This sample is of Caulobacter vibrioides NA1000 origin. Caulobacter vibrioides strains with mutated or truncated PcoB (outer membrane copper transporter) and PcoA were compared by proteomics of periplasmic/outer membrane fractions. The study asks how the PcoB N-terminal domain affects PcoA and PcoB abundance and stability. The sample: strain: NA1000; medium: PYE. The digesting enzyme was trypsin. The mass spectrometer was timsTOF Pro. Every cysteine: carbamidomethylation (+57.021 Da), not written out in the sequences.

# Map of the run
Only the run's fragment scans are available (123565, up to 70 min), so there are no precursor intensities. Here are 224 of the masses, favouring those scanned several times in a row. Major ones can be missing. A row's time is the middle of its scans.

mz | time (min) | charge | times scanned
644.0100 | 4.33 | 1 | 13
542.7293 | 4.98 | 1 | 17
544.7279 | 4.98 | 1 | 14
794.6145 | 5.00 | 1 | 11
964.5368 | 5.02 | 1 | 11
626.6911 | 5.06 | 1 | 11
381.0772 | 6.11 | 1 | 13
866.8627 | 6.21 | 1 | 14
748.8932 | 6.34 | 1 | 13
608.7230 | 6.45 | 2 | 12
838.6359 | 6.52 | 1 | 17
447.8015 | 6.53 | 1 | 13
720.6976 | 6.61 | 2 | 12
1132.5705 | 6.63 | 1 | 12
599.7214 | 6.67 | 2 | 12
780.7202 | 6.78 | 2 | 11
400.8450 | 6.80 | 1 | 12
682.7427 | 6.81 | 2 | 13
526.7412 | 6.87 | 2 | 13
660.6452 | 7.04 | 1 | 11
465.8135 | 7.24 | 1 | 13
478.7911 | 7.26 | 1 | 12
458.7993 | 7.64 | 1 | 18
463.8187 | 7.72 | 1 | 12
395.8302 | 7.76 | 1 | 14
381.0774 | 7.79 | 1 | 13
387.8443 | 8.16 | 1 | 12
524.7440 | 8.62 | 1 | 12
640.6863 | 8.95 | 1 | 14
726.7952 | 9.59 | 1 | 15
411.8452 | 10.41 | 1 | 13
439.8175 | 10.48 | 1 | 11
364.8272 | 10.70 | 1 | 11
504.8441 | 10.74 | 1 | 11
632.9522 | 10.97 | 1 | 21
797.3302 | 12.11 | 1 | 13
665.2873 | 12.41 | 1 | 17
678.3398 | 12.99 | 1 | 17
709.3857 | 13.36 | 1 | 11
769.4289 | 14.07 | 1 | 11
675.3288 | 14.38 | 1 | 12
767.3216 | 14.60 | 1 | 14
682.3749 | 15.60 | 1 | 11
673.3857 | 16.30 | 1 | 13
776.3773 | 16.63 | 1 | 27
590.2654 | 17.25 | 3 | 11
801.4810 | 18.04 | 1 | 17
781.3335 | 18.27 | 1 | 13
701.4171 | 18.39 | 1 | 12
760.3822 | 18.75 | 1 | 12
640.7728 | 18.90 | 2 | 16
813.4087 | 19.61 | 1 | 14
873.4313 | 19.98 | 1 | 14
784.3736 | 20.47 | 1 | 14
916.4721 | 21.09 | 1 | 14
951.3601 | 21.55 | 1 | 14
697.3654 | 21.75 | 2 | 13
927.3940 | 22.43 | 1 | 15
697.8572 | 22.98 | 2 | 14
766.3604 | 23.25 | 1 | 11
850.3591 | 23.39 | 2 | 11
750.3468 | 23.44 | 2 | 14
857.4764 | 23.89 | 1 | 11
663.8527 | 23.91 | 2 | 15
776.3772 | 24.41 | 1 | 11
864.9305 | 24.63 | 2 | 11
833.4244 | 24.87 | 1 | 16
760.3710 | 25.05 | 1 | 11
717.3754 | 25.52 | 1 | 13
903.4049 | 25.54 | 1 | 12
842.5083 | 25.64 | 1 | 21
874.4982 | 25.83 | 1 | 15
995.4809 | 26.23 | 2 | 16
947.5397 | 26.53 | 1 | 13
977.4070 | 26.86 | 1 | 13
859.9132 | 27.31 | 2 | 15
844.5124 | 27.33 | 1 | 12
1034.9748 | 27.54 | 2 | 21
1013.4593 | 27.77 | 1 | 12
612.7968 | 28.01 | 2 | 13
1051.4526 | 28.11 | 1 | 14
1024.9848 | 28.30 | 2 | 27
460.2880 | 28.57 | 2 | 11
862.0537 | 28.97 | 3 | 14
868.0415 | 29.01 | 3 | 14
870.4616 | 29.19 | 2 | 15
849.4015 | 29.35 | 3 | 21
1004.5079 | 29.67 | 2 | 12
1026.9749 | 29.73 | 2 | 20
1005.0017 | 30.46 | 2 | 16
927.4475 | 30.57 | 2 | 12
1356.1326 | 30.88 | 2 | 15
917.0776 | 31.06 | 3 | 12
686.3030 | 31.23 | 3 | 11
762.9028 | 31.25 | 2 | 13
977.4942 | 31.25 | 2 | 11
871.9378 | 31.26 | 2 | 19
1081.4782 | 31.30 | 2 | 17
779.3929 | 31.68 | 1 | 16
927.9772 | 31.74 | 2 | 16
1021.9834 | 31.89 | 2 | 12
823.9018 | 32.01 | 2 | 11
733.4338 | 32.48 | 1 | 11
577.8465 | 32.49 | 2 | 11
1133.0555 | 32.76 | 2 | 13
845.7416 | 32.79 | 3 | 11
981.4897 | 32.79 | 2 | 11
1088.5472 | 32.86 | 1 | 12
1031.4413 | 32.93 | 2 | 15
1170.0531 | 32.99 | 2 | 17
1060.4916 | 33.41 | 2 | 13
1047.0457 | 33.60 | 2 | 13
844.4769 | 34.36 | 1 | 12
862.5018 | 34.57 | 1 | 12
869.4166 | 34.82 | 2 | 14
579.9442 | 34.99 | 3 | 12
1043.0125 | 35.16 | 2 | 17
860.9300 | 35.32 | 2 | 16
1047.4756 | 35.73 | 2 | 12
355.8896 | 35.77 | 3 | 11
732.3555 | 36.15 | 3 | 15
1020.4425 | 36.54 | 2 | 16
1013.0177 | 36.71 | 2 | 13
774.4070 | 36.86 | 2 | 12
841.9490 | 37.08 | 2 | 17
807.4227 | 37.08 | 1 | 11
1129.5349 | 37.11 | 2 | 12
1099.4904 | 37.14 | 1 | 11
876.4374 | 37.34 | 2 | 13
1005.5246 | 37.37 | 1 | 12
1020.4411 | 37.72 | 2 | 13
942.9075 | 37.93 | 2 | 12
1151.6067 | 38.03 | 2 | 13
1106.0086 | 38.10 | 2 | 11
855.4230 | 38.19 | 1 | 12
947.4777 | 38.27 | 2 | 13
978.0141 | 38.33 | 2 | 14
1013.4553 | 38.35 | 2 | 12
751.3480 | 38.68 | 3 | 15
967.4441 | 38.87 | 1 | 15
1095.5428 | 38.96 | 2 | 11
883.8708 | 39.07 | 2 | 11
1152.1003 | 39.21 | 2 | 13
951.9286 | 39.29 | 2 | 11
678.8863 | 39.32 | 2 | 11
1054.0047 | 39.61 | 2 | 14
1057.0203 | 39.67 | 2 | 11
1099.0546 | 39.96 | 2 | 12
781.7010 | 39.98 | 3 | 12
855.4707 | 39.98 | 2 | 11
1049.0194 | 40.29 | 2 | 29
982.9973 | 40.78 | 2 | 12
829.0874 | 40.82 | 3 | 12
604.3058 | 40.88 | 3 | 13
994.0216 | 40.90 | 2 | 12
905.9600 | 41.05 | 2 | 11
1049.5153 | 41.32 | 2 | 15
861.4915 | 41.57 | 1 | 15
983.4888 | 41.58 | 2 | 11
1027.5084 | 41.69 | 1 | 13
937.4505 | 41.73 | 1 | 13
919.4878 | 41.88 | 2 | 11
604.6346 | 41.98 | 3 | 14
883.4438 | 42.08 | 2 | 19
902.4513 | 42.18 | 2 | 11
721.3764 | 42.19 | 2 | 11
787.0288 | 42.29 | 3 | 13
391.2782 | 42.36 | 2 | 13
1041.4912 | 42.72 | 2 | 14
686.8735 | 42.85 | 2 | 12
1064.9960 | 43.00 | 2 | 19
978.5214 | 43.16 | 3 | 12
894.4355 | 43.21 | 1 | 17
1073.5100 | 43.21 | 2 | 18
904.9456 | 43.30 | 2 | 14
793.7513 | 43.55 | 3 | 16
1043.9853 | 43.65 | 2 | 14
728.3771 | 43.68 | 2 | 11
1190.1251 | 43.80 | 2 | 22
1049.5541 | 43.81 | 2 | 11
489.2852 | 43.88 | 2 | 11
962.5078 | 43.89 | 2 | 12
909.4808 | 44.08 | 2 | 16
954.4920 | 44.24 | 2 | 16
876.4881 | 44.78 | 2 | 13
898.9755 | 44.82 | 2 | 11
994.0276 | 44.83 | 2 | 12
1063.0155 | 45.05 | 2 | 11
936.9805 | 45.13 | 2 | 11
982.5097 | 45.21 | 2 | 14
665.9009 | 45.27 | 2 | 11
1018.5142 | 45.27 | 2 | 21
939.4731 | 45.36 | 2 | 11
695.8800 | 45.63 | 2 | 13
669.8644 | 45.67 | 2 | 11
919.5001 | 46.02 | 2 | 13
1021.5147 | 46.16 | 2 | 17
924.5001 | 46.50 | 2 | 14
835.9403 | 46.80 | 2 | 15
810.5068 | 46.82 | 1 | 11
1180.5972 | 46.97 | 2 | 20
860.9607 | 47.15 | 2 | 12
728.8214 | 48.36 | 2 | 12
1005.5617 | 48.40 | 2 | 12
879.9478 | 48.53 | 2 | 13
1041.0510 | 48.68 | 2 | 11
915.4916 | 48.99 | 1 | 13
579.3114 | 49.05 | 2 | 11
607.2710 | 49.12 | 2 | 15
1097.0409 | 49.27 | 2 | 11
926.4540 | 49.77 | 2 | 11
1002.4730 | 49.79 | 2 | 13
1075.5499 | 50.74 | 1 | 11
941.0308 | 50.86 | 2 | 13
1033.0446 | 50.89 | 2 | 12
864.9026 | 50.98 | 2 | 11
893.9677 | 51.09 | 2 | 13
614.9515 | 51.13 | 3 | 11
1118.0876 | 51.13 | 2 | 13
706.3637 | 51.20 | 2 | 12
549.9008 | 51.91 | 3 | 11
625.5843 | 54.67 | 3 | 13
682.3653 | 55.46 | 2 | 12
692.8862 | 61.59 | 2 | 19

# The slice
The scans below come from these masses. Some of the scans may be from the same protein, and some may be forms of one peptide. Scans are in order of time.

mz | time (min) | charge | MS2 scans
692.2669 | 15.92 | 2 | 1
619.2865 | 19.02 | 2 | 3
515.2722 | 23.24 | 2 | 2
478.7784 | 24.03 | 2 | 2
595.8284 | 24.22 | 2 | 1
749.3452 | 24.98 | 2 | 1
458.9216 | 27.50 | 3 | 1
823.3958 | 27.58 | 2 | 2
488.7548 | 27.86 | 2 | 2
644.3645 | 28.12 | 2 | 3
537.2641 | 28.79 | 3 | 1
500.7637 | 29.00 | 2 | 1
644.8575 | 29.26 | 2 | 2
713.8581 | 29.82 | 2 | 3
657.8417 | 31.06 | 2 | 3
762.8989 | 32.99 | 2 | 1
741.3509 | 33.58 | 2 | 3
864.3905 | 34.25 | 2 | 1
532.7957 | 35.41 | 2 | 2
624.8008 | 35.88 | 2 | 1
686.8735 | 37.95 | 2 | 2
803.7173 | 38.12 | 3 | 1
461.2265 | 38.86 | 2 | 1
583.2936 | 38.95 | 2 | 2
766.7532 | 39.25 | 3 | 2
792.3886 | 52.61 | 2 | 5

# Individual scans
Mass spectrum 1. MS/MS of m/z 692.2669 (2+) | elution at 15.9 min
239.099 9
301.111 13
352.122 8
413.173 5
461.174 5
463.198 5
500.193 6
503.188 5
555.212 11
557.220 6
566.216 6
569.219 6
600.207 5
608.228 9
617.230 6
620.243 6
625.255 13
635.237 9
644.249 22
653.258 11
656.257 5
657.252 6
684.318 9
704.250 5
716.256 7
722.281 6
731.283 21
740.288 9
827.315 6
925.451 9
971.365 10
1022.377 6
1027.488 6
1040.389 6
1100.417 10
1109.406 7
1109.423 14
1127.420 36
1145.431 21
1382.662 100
Plausible peptides:
  GSSSGGGYSSGSSSYG, probability 90%
Annotation: 239.10 y2; 413.17 y4; 500.19 y5; 557.22 y6; 644.25 y7; 731.28 y8; 653.26 b8; 740.29 b9; 827.32 b10; 971.37 b12; 1145.43 b14; 301.11 b4-H2O; 635.24 b8-H2O; 722.28 b9-H2O; 1040.39 b13-H2O; 1127.42 b14-H2O; 625.26 a8

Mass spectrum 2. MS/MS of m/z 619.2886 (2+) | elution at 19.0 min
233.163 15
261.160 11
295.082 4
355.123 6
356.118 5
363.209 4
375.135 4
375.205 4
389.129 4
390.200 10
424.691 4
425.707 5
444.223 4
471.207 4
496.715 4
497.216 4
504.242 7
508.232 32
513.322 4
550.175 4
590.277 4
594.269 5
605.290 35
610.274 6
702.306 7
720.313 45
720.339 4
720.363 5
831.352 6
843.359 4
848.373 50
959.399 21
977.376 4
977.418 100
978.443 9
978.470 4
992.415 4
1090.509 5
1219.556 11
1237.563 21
Plausible peptides:
  FIEQDTEEAR, probability 99%
Annotation: 375.21 y3; 504.24 y4; 605.29 y5; 720.31 y6; 848.37 y7; 424.69 y7++; 977.42 y8; 1090.51 y9; 261.16 b2; 390.20 b3; 992.42 b8; 702.31 y6-H2O; 831.35 y7-NH3; 959.40 y8-H2O; 233.16 a2; 1237.56 p

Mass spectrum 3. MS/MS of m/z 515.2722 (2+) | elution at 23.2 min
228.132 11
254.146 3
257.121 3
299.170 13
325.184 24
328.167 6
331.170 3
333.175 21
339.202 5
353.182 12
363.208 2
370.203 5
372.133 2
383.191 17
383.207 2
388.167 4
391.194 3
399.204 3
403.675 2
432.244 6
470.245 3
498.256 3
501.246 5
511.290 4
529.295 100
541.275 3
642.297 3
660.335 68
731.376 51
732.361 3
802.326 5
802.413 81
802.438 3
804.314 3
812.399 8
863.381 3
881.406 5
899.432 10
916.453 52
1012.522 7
Plausible peptides:
  INAAMPVADK, probability 99%
Annotation: 333.18 y3; 432.24 y4; 529.30 y5; 660.34 y6; 731.38 y7; 802.41 y8; 916.45 y9; 228.13 b2; 299.17 b3; 370.20 b4; 501.25 b5; 511.29 y5-H2O; 899.43 y9-NH3; 353.18 b4-NH3; 257.12 int. NAA; 328.17 int. MPV; 383.19 int. PVAD; 399.20 int. AMPV

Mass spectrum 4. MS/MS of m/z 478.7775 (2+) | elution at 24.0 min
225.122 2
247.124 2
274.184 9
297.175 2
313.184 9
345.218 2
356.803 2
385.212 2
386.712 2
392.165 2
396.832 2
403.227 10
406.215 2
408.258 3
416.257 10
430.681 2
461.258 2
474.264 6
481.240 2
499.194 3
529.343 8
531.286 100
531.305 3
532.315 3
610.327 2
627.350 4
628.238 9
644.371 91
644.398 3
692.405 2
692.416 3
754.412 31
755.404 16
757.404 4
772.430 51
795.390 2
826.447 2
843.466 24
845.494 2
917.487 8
Plausible peptides:
  LAQLGAEVR, probability 99%
Annotation: 274.18 y2; 403.23 y3; 474.26 y4; 531.29 y5; 644.37 y6; 772.43 y7; 386.71 y7++; 843.47 y8; 313.18 b3; 385.21 y3-H2O; 627.35 y6-NH3; 754.41 y7-H2O; 755.40 y7-NH3; 826.45 y8-NH3; 408.26 b4-H2O

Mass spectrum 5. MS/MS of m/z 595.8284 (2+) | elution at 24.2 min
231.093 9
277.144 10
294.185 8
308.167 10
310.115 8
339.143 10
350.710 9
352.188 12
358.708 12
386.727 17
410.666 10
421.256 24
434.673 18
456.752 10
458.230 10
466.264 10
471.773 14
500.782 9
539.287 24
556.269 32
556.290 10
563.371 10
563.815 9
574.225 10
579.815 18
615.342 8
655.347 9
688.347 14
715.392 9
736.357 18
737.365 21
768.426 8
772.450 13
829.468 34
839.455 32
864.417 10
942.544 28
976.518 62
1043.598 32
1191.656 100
Plausible peptides:
  LTHALVHGITE, probability 99%
Annotation: 556.27 y5; 655.35 y6; 768.43 y7; 839.46 y8; 976.52 y9; 539.29 y10++; 772.45 b7; 386.73 b7++; 829.47 b8; 942.54 b9; 471.77 b9++; 1043.60 b10; 421.26 int. HALV

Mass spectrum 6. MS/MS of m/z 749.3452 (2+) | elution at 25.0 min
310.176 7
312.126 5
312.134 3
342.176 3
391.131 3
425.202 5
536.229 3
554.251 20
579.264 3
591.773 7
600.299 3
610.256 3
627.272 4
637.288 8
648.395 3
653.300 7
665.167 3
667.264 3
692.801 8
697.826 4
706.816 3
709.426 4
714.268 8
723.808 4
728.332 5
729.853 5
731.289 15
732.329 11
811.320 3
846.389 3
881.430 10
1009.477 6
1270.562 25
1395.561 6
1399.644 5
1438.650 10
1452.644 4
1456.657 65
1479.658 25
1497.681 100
Plausible peptides:
  LNNM[+15.9949]QDLVEDYK, probability 99%
Annotation: 310.18 y2; 425.20 y3; 554.25 y4; 881.43 y7; 1009.48 y8; 1270.56 y10; 692.80 y11++; 342.18 b3; 536.23 y4-H2O; 627.27 y10-NH3++; 1497.68 p; 391.13 int. M[+15.9949]QD

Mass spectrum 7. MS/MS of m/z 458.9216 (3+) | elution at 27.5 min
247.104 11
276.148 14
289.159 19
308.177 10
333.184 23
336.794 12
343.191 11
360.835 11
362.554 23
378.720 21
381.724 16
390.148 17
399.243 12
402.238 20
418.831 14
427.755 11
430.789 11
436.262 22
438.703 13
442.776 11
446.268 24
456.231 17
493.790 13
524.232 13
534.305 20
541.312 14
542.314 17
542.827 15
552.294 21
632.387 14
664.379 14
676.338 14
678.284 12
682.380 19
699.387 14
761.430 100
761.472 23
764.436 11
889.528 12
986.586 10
Plausible peptides:
  GYAPPKPAFIGTR, probability 99%
Annotation: 333.18 y3; 446.27 y4; 664.38 y6; 761.43 y7; 889.53 y8; 986.59 y9; 493.79 y9++; 542.31 y10++; 436.26 y8-H2O++; 541.31 int. PKPAF

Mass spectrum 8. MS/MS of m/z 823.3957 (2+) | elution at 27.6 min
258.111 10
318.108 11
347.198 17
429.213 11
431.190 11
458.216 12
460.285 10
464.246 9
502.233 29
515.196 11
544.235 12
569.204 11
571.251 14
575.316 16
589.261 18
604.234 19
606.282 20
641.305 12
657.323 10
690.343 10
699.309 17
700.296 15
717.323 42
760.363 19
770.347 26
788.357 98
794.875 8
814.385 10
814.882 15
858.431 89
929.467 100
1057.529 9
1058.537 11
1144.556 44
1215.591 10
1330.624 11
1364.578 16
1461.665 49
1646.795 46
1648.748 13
Plausible peptides:
  ALMDASQAPADDIATR, probability 99%
Annotation: 347.20 y3; 460.29 y4; 575.32 y5; 690.34 y6; 858.43 y8; 929.47 y9; 1057.53 y10; 1144.56 y11; 1215.59 y12; 1330.62 y13; 1461.67 y14; 431.19 b4; 502.23 b5; 589.26 b6; 717.32 b7; 788.36 b8; 571.25 b6-H2O; 699.31 b7-H2O; 700.30 b7-NH3; 770.35 b8-H2O; 760.36 a8; 814.39 p-H2O++; 814.88 p-NH3++; 1058.54 y10 iso1

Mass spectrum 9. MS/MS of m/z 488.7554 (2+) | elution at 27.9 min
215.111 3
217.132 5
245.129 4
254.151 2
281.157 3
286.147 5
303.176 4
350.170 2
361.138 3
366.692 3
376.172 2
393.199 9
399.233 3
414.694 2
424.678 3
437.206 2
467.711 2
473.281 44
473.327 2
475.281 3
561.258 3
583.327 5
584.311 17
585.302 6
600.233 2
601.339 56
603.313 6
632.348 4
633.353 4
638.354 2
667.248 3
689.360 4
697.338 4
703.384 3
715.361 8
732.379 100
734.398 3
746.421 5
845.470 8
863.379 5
Plausible peptides:
  MIMQGLAGR, probability 99%
Annotation: 303.18 y3; 473.28 y5; 601.34 y6; 732.38 y7; 366.69 y7++; 845.47 y8; 245.13 b2; 376.17 b3; 561.26 b5; 215.11 y2-NH3; 286.15 y3-NH3; 399.23 y4-NH3; 584.31 y6-NH3; 715.36 y7-NH3

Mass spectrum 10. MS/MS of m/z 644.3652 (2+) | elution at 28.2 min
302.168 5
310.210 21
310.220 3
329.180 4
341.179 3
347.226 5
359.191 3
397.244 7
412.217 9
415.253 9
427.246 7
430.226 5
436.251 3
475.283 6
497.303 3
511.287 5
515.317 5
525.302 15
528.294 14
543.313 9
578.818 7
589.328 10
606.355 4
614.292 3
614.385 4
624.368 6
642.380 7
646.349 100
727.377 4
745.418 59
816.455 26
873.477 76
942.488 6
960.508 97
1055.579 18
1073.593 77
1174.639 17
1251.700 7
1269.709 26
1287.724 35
Plausible peptides:
  LTLSGAVGNQSIK, probability 99%
Annotation: 347.23 y3; 475.28 y4; 589.33 y5; 646.35 y6; 745.42 y7; 816.46 y8; 873.48 y9; 960.51 y10; 1073.59 y11; 1174.64 y12; 415.25 b4; 543.31 b6; 642.38 b7; 942.49 y10-H2O; 1055.58 y11-H2O; 528.29 y11-H2O++; 578.82 y12-H2O++; 310.21 b3-H2O; 397.24 b4-H2O; 525.30 b6-H2O; 624.37 b7-H2O; 515.32 a6; 614.39 a7; 1287.72 p; 302.17 int. TLS; 329.18 int. QSI; 359.19 int. TLSG

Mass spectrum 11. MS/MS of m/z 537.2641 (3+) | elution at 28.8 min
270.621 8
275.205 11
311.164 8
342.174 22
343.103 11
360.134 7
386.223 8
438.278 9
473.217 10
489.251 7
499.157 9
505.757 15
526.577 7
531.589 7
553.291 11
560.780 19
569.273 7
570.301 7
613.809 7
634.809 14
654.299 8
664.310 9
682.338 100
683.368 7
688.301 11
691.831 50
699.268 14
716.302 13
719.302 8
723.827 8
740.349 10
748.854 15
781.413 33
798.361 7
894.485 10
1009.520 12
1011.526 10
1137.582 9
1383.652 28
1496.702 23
Plausible peptides:
  LNNMQDLVEDYKK, probability 99%
Annotation: 275.21 y2; 438.28 y3; 553.29 y4; 682.34 y5; 781.41 y6; 894.49 y7; 1009.52 y8; 1137.58 y9; 634.81 y10++; 691.83 y11++; 1496.70 y12; 748.85 y12++; 342.17 b3; 473.22 b4; 716.30 b6; 560.78 y9-NH3++; 740.35 y12-NH3++; 699.27 b6-NH3; 723.83 b12-NH3++; 688.30 a6; 531.59 p-NH3+++; 360.13 int. NNM

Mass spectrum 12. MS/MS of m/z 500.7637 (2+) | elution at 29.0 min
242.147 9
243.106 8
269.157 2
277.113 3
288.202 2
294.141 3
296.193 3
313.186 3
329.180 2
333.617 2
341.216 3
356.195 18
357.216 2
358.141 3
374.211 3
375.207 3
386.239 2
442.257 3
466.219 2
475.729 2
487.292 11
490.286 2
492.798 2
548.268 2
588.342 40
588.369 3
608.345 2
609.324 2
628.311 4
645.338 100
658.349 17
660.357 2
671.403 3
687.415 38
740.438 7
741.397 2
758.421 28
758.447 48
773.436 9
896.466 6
Plausible peptides: no confident match

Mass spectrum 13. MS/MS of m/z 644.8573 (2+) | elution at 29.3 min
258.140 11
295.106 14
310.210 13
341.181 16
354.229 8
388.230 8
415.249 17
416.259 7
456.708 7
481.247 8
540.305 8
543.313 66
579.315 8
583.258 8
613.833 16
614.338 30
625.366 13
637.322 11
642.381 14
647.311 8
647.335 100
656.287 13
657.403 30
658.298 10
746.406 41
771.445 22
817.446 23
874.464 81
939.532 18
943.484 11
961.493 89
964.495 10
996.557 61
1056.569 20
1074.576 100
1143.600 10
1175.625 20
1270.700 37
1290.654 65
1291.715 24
Compared with scan 10, this peptide measures about 0.98 Da heavier. Recurring here: that scan's b6 and b7. Shifted by that mass: scan 10's y6 to 647.34, y7 to 746.41, y8 to 817.45, y9 to 874.46, y10 to 961.49.
Plausible peptides:
  LTLSGAVGNQ[+0.9840]SIK, probability 50%
  LTLSGAVGN[+0.9840]QSIK, probability 45%
Annotation (top candidate): 647.34 y6; 746.41 y7; 817.45 y8; 874.46 y9; 961.49 y10; 481.25 y10++; 1074.58 y11; 1175.63 y12; 543.31 b6; 642.38 b7; 943.48 y10-H2O; 1056.57 y11-H2O; 579.32 y12-H2O++; 310.21 b3-H2O

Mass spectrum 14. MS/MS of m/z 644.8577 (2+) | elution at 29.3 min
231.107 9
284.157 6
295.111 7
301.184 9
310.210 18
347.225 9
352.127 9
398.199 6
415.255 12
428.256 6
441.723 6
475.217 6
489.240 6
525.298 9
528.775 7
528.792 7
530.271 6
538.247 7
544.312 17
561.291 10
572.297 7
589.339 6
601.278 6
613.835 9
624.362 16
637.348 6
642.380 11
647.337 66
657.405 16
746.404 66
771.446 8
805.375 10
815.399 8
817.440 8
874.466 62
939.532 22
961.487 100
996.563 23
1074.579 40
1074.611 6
Against scan 10, this peptide measures about 0.99 Da heavier. Recurring here: scan 10's b4, b7 and y3. Moved by the same mass: that scan's y6 to 647.34, y7 to 746.40, y8 to 817.44, y9 to 874.47, y10 to 961.49.
Plausible peptides:
  LTLSGAVGNQ[+0.9840]SIK, probability 60%
  LTLSGAVGN[+0.9840]QSIK, probability 35%
Annotation (top candidate): 347.23 y3; 647.34 y6; 746.40 y7; 817.44 y8; 874.47 y9; 961.49 y10; 1074.58 y11; 415.26 b4; 642.38 b7; 572.30 y5-H2O; 528.79 y11-H2O++; 310.21 b3-H2O; 525.30 b6-H2O; 624.36 b7-H2O

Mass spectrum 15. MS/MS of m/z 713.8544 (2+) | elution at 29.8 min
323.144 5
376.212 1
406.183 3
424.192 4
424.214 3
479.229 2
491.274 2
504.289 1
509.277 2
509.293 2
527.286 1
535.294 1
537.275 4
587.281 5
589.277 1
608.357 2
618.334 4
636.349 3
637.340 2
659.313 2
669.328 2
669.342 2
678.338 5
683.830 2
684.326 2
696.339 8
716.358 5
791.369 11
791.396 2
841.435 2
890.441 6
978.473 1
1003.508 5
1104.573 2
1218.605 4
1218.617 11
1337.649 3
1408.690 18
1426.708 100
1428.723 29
Plausible peptides:
  AHNTLVGFYGYGK, probability 99%
Annotation: 424.21 y4; 587.28 y5; 791.37 y7; 890.44 y8; 1104.57 y10; 1218.62 y11; 678.34 y12++; 323.14 b3; 424.19 b4; 537.28 b5; 636.35 b6; 1003.51 b9; 1337.65 y12-H2O; 669.34 y12-H2O++; 406.18 b4-H2O; 618.33 b6-H2O; 1426.71 p

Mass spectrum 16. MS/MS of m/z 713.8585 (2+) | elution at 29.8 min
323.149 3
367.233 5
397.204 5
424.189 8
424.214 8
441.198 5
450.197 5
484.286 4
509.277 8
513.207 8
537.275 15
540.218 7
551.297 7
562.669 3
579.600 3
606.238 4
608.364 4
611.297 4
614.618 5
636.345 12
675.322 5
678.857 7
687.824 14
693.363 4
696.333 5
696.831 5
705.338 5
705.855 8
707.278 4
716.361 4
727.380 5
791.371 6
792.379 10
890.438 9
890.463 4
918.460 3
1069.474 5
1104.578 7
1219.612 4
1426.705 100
The same precursor as scan 15 and at about the same time. Recurring here: that scan's b3, b4, b5, b6, y4, y7, y8 and y10.
Plausible peptides:
  AHNTLVGFYGYGK, probability 99%
Annotation: 424.21 y4; 791.37 y7; 890.44 y8; 1104.58 y10; 323.15 b3; 424.19 b4; 537.28 b5; 636.35 b6; 693.36 b7; 705.34 p-NH3++; 1426.71 p

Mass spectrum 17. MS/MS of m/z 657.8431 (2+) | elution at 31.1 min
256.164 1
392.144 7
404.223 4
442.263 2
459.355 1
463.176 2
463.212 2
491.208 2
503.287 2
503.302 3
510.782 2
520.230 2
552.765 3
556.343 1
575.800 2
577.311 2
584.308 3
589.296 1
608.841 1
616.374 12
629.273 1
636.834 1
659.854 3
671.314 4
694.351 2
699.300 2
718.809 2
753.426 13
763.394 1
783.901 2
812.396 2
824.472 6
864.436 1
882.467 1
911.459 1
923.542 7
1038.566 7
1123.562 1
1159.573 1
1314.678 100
Plausible peptides:
  FEDVAHLVAGTR, probability 99%
Annotation: 404.22 y4; 503.29 y5; 616.37 y6; 753.43 y7; 824.47 y8; 923.54 y9; 1038.57 y10; 584.31 y11++; 392.14 b3; 491.21 b4; 699.30 b6; 812.40 b7; 911.46 b8; 510.78 y10-H2O++; 575.80 y11-NH3++; 671.31 a6; 1314.68 p

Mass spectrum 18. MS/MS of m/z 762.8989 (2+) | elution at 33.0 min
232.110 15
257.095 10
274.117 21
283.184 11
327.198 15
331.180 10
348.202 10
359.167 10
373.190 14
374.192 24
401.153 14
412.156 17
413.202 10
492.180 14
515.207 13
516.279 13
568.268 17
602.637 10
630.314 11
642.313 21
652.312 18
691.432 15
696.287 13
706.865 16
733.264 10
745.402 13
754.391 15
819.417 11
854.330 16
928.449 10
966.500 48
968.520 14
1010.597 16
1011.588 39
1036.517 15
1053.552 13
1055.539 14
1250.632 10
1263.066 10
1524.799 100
Plausible peptides:
  ICVVSFQGSTVTAR, probability 70%
Annotation: 819.42 y8; 966.50 y9; 1053.55 y10; 274.12 b2; 373.19 b3; 1036.52 y10-NH3; 754.39 p-NH3++

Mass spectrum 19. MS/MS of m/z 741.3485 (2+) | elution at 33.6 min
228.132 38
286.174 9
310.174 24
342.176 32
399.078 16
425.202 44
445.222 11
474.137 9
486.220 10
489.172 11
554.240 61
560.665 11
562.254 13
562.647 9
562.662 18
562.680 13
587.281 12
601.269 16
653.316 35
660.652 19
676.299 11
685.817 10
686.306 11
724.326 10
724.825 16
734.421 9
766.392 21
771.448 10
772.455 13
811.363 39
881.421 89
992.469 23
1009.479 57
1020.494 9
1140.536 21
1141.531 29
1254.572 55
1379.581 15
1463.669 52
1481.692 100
Relative to scan 6, the neutral mass is about 15.99 Da lighter. Shared peaks include scan 6's b3, y2, y3, y4, y7 and y8. Shifted by that mass: scan 6's y10 to 1254.57.
Plausible peptides:
  LNNMQDLVEDYK, probability 99%
Annotation: 310.17 y2; 425.20 y3; 554.24 y4; 653.32 y5; 766.39 y6; 881.42 y7; 1009.48 y8; 1140.54 y9; 1254.57 y10; 228.13 b2; 342.18 b3; 601.27 b5; 992.47 y8-NH3; 562.25 y9-NH3++; 676.30 y11-NH3++; 811.36 b7-H2O; 1481.69 p; 489.17 int. NMQD; 1141.53 y9 iso1

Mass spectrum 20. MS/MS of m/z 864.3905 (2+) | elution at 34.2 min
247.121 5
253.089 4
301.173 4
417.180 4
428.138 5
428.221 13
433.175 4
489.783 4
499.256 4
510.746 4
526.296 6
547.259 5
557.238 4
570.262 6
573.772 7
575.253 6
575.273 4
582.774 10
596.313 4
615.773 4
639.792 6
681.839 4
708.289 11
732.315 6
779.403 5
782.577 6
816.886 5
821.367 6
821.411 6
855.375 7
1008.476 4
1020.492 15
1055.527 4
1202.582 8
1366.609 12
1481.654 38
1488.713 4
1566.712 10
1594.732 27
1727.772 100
Plausible peptides:
  DHPYGHTVIGSMADLD, probability 85%
Annotation: 708.29 y7; 821.37 y8; 253.09 b2; 1020.49 b9; 510.75 b9++; 582.77 b11++; 1366.61 b13; 1481.65 b14; 1594.73 b15; 573.77 b11-H2O++; 732.32 b14-H2O++; 855.38 p-H2O++; 1727.77 p

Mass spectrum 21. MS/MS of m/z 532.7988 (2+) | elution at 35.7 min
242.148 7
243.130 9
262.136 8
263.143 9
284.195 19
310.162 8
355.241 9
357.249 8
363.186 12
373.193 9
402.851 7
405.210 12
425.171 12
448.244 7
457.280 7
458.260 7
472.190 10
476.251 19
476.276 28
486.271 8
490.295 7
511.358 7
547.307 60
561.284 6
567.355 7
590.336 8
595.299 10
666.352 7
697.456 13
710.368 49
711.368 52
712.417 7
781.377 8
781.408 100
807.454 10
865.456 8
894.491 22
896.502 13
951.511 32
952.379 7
Plausible peptides:
  LGLAYALTDK, probability 99%
Annotation: 262.14 y2; 363.19 y3; 476.28 y4; 547.31 y5; 710.37 y6; 781.41 y7; 894.49 y8; 951.51 y9; 284.20 b3; 458.26 y4-H2O; 242.15 int. GLA; 405.21 int. GLAY

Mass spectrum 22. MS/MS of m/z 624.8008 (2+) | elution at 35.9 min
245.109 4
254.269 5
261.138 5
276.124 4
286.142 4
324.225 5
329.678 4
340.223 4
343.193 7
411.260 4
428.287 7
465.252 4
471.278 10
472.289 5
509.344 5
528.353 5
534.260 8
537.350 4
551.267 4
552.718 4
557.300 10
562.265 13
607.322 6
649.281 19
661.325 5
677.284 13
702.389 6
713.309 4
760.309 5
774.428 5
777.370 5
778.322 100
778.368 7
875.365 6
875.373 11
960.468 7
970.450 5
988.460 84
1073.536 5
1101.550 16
Plausible peptides:
  KEEDFEPLIE, probability 99%
Annotation: 471.28 y4; 649.28 b5; 778.32 b6; 875.37 b7; 988.46 b8; 1101.55 b9; 551.27 b9++; 760.31 b6-H2O; 970.45 b8-H2O; 960.47 a8; 324.23 int. PLI

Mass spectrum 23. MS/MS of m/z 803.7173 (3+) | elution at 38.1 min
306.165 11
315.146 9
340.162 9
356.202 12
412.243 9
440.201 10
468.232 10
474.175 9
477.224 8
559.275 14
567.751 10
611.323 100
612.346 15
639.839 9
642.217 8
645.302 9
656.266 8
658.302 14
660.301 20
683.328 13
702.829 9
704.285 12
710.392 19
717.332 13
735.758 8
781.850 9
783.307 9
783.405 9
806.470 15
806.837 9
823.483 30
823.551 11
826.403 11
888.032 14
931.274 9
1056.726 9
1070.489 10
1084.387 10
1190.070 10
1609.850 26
Plausible peptides:
  NAQCAISVCGAQYYIVPNQPR, probability 90%
Annotation: 611.32 y5; 306.17 y5++; 710.39 y6; 823.48 y7; 412.24 y7++; 474.18 b4; 658.30 b6; 340.16 int. PNQ

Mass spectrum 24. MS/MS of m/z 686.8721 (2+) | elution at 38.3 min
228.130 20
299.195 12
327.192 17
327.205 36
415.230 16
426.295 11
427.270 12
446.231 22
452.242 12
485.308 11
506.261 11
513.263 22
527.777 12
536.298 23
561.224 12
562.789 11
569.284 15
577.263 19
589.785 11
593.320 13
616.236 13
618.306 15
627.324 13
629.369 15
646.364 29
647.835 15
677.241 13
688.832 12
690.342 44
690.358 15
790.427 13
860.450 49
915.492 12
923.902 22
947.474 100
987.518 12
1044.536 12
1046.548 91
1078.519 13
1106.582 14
Plausible peptides:
  AVGVVSGLLSEGER, probability 90%
Annotation: 577.26 y5; 690.34 y6; 860.45 y8; 947.47 y9; 1046.55 y10; 228.13 b3; 327.21 b4; 593.32 y12-NH3++

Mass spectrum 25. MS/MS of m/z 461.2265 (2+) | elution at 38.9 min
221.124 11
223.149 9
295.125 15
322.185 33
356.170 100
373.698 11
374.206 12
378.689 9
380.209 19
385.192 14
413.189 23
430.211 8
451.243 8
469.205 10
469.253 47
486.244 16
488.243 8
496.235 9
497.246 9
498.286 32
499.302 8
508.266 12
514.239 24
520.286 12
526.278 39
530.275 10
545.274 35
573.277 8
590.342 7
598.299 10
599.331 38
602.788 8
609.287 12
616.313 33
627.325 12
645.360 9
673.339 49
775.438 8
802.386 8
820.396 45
Plausible peptides:
  TGFAHLFE, probability 99%
Annotation: 295.13 y2; 545.27 y4; 616.31 y5; 820.40 y7; 514.24 b5; 627.33 b6; 598.30 y5-H2O; 802.39 y7-H2O; 496.24 b5-H2O; 378.69 b7-H2O++; 486.24 a5; 599.33 a6; 322.19 int. AHL; 356.17 int. FAH; 469.25 int. FAHL

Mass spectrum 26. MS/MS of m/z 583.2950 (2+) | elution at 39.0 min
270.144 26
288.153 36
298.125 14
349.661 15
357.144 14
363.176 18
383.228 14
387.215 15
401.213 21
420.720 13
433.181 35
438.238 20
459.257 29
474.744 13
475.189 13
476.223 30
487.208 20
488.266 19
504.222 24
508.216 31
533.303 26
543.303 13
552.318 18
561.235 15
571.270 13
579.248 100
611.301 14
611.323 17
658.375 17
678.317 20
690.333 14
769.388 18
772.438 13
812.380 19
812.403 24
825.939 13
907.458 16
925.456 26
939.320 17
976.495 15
Plausible peptides:
  SISISVAGGGGGFG, probability 75%
Annotation: 508.22 y7; 579.25 y8; 678.32 y9; 288.15 b3; 488.27 b5; 658.38 b7; 270.14 b3-H2O; 383.23 b4-H2O; 925.46 b12-H2O

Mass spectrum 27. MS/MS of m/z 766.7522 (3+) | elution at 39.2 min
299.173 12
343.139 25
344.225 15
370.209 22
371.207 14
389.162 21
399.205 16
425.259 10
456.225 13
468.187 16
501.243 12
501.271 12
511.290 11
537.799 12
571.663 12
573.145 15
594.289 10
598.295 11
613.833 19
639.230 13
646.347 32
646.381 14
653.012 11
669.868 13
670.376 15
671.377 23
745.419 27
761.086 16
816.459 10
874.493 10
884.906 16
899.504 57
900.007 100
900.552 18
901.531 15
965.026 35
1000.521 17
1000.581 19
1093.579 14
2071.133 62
Compared with scan 10, the neutral mass is about 1010.52 Da heavier. Recurring here: that scan's y6, y7 and y8.
Plausible peptides:
  INAAMPVADKLTLSGAVGNQSIK, probability 90%
Annotation: 646.35 y6; 745.42 y7; 816.46 y8; 899.50 y18++; 965.03 y19++; 2071.13 y21; 299.17 b3; 370.21 b4; 501.24 b5; 598.30 b6; 669.87 b13++; 761.09 p-NH3+++; 399.21 int. AMPV; 511.29 int. PVADK; 900.01 y18++ iso1

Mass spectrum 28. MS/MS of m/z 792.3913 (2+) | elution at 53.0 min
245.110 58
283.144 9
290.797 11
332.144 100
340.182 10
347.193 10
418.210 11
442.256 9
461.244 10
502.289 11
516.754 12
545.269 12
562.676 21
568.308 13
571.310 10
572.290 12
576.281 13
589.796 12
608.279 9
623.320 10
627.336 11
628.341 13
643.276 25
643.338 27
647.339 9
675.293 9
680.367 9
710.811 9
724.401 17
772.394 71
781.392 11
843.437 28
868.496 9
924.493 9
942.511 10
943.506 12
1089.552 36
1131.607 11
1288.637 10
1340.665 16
Plausible peptides:
  AFGPATVGAAVFYSPE, probability 90%
Annotation: 245.11 y2; 332.14 y3; 545.27 b6; 772.39 b9; 843.44 b10; 942.51 b11; 1089.55 b12; 924.49 b11-H2O

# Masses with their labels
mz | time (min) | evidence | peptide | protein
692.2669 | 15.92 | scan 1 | GSSSGGGYSSGSSSYG | KRT2 of Homo sapiens (or a close relative), a contaminant
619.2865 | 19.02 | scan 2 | FIEQDTEEAR | Methionine synthase (A0A0H3CA50)
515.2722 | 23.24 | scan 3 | INAAMPVADK | Porin (A0A0H3CBE4)
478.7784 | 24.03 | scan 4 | LAQLGAEVR | M16 family peptidase (A0A0H3CB39)
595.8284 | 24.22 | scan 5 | LTHALVHGITE | Methionine synthase (A0A0H3CA50)
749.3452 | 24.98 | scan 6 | LNNM[+15.9949]QDLVEDYK | KRT2 of Homo sapiens (or a close relative), a contaminant
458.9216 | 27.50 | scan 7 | GYAPPKPAFIGTR | Methionine synthase (A0A0H3CA50)
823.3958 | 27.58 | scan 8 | ALMDASQAPADDIATR | flaF
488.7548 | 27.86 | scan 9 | MIMQGLAGR | flaF
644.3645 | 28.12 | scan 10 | LTLSGAVGNQSIK | Porin (A0A0H3CBE4)
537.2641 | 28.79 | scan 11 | LNNMQDLVEDYKK | KRT2 of Homo sapiens (or a close relative), a contaminant
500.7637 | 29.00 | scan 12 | unassigned | -
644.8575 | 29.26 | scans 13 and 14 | LTLSGAVGNQ[+0.9840]SIK (site uncertain) | Porin (A0A0H3CBE4)
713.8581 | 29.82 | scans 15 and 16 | AHNTLVGFYGYGK | TonB-dependent receptor (A0A0H3CB54)
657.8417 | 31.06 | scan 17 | FEDVAHLVAGTR | Nitropropane dioxygenase/trans-enoyl-CoA reductase family (A0A0H3CC85)
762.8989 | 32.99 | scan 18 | ICVVSFQGSTVTAR (uncertain) | DUF1800 domain-containing protein (A0A0H3CAT6), if the peptide is right
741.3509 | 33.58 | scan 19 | LNNMQDLVEDYK | KRT2 of Homo sapiens (or a close relative), a contaminant
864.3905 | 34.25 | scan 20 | DHPYGHTVIGSMADLD | M16 family peptidase (A0A0H3CB39)
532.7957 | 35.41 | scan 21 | LGLAYALTDK | Porin (A0A0H3CBE4)
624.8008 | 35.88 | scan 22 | KEEDFEPLIE | flaF
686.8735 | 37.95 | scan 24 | AVGVVSGLLSEGER | Methionine synthase (A0A0H3CA50)
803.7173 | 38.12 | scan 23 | NAQCAISVCGAQYYIVPNQPR | TonB-dependent receptor (A0A0H3CB54)
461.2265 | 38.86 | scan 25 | TGFAHLFE | M16 family peptidase (A0A0H3CB39)
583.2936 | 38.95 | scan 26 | SISISVAGGGGGFG (uncertain) | KRT2 of Homo sapiens (or a close relative), a contaminant, if the peptide is right
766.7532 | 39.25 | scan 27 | INAAMPVADKLTLSGAVGNQSIK | Porin (A0A0H3CBE4)
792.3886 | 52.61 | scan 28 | AFGPATVGAAVFYSPE | Porin (A0A0H3CBE4)

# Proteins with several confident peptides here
- Scans 1, 6, 11 and 19: 3 peptides of Keratin, type II cytoskeletal 2 epidermal (KRT2, P35908, Homo sapiens), a common contaminant. These scans cover residues 254-266 and 525-540 of its 639 residues. Scan 26 may belong here too.
- Scans 2, 5, 7 and 24: 4 peptides of Methionine synthase (CCNA_02221, A0A0H3CA50). These scans cover residues 319-339, 522-535 and 579-591 of its 899 residues.
- Scans 3, 10, 13, 14, 21, 27 and 28: 5 peptides of Porin (CCNA_02741, A0A0H3CBE4). These scans cover residues 130-145, 158-180 and 190-199 of its 230 residues.
- Scans 4, 20 and 25: 3 peptides of M16 family peptidase (CCNA_02661, A0A0H3CB39). These scans cover residues 101-108, 211-226 and 569-577 of its 935 residues.
- Scans 8, 9 and 22: 3 peptides of Protein FlaF (flaF, P21295). These scans cover residues 12-27, 77-86 and 90-98 of its 102 residues.
- Scans 15, 16 and 23: 2 peptides of TonB-dependent receptor (CCNA_03227, A0A0H3CB54). These scans cover residues 476-488 and 766-786 of its 796 residues.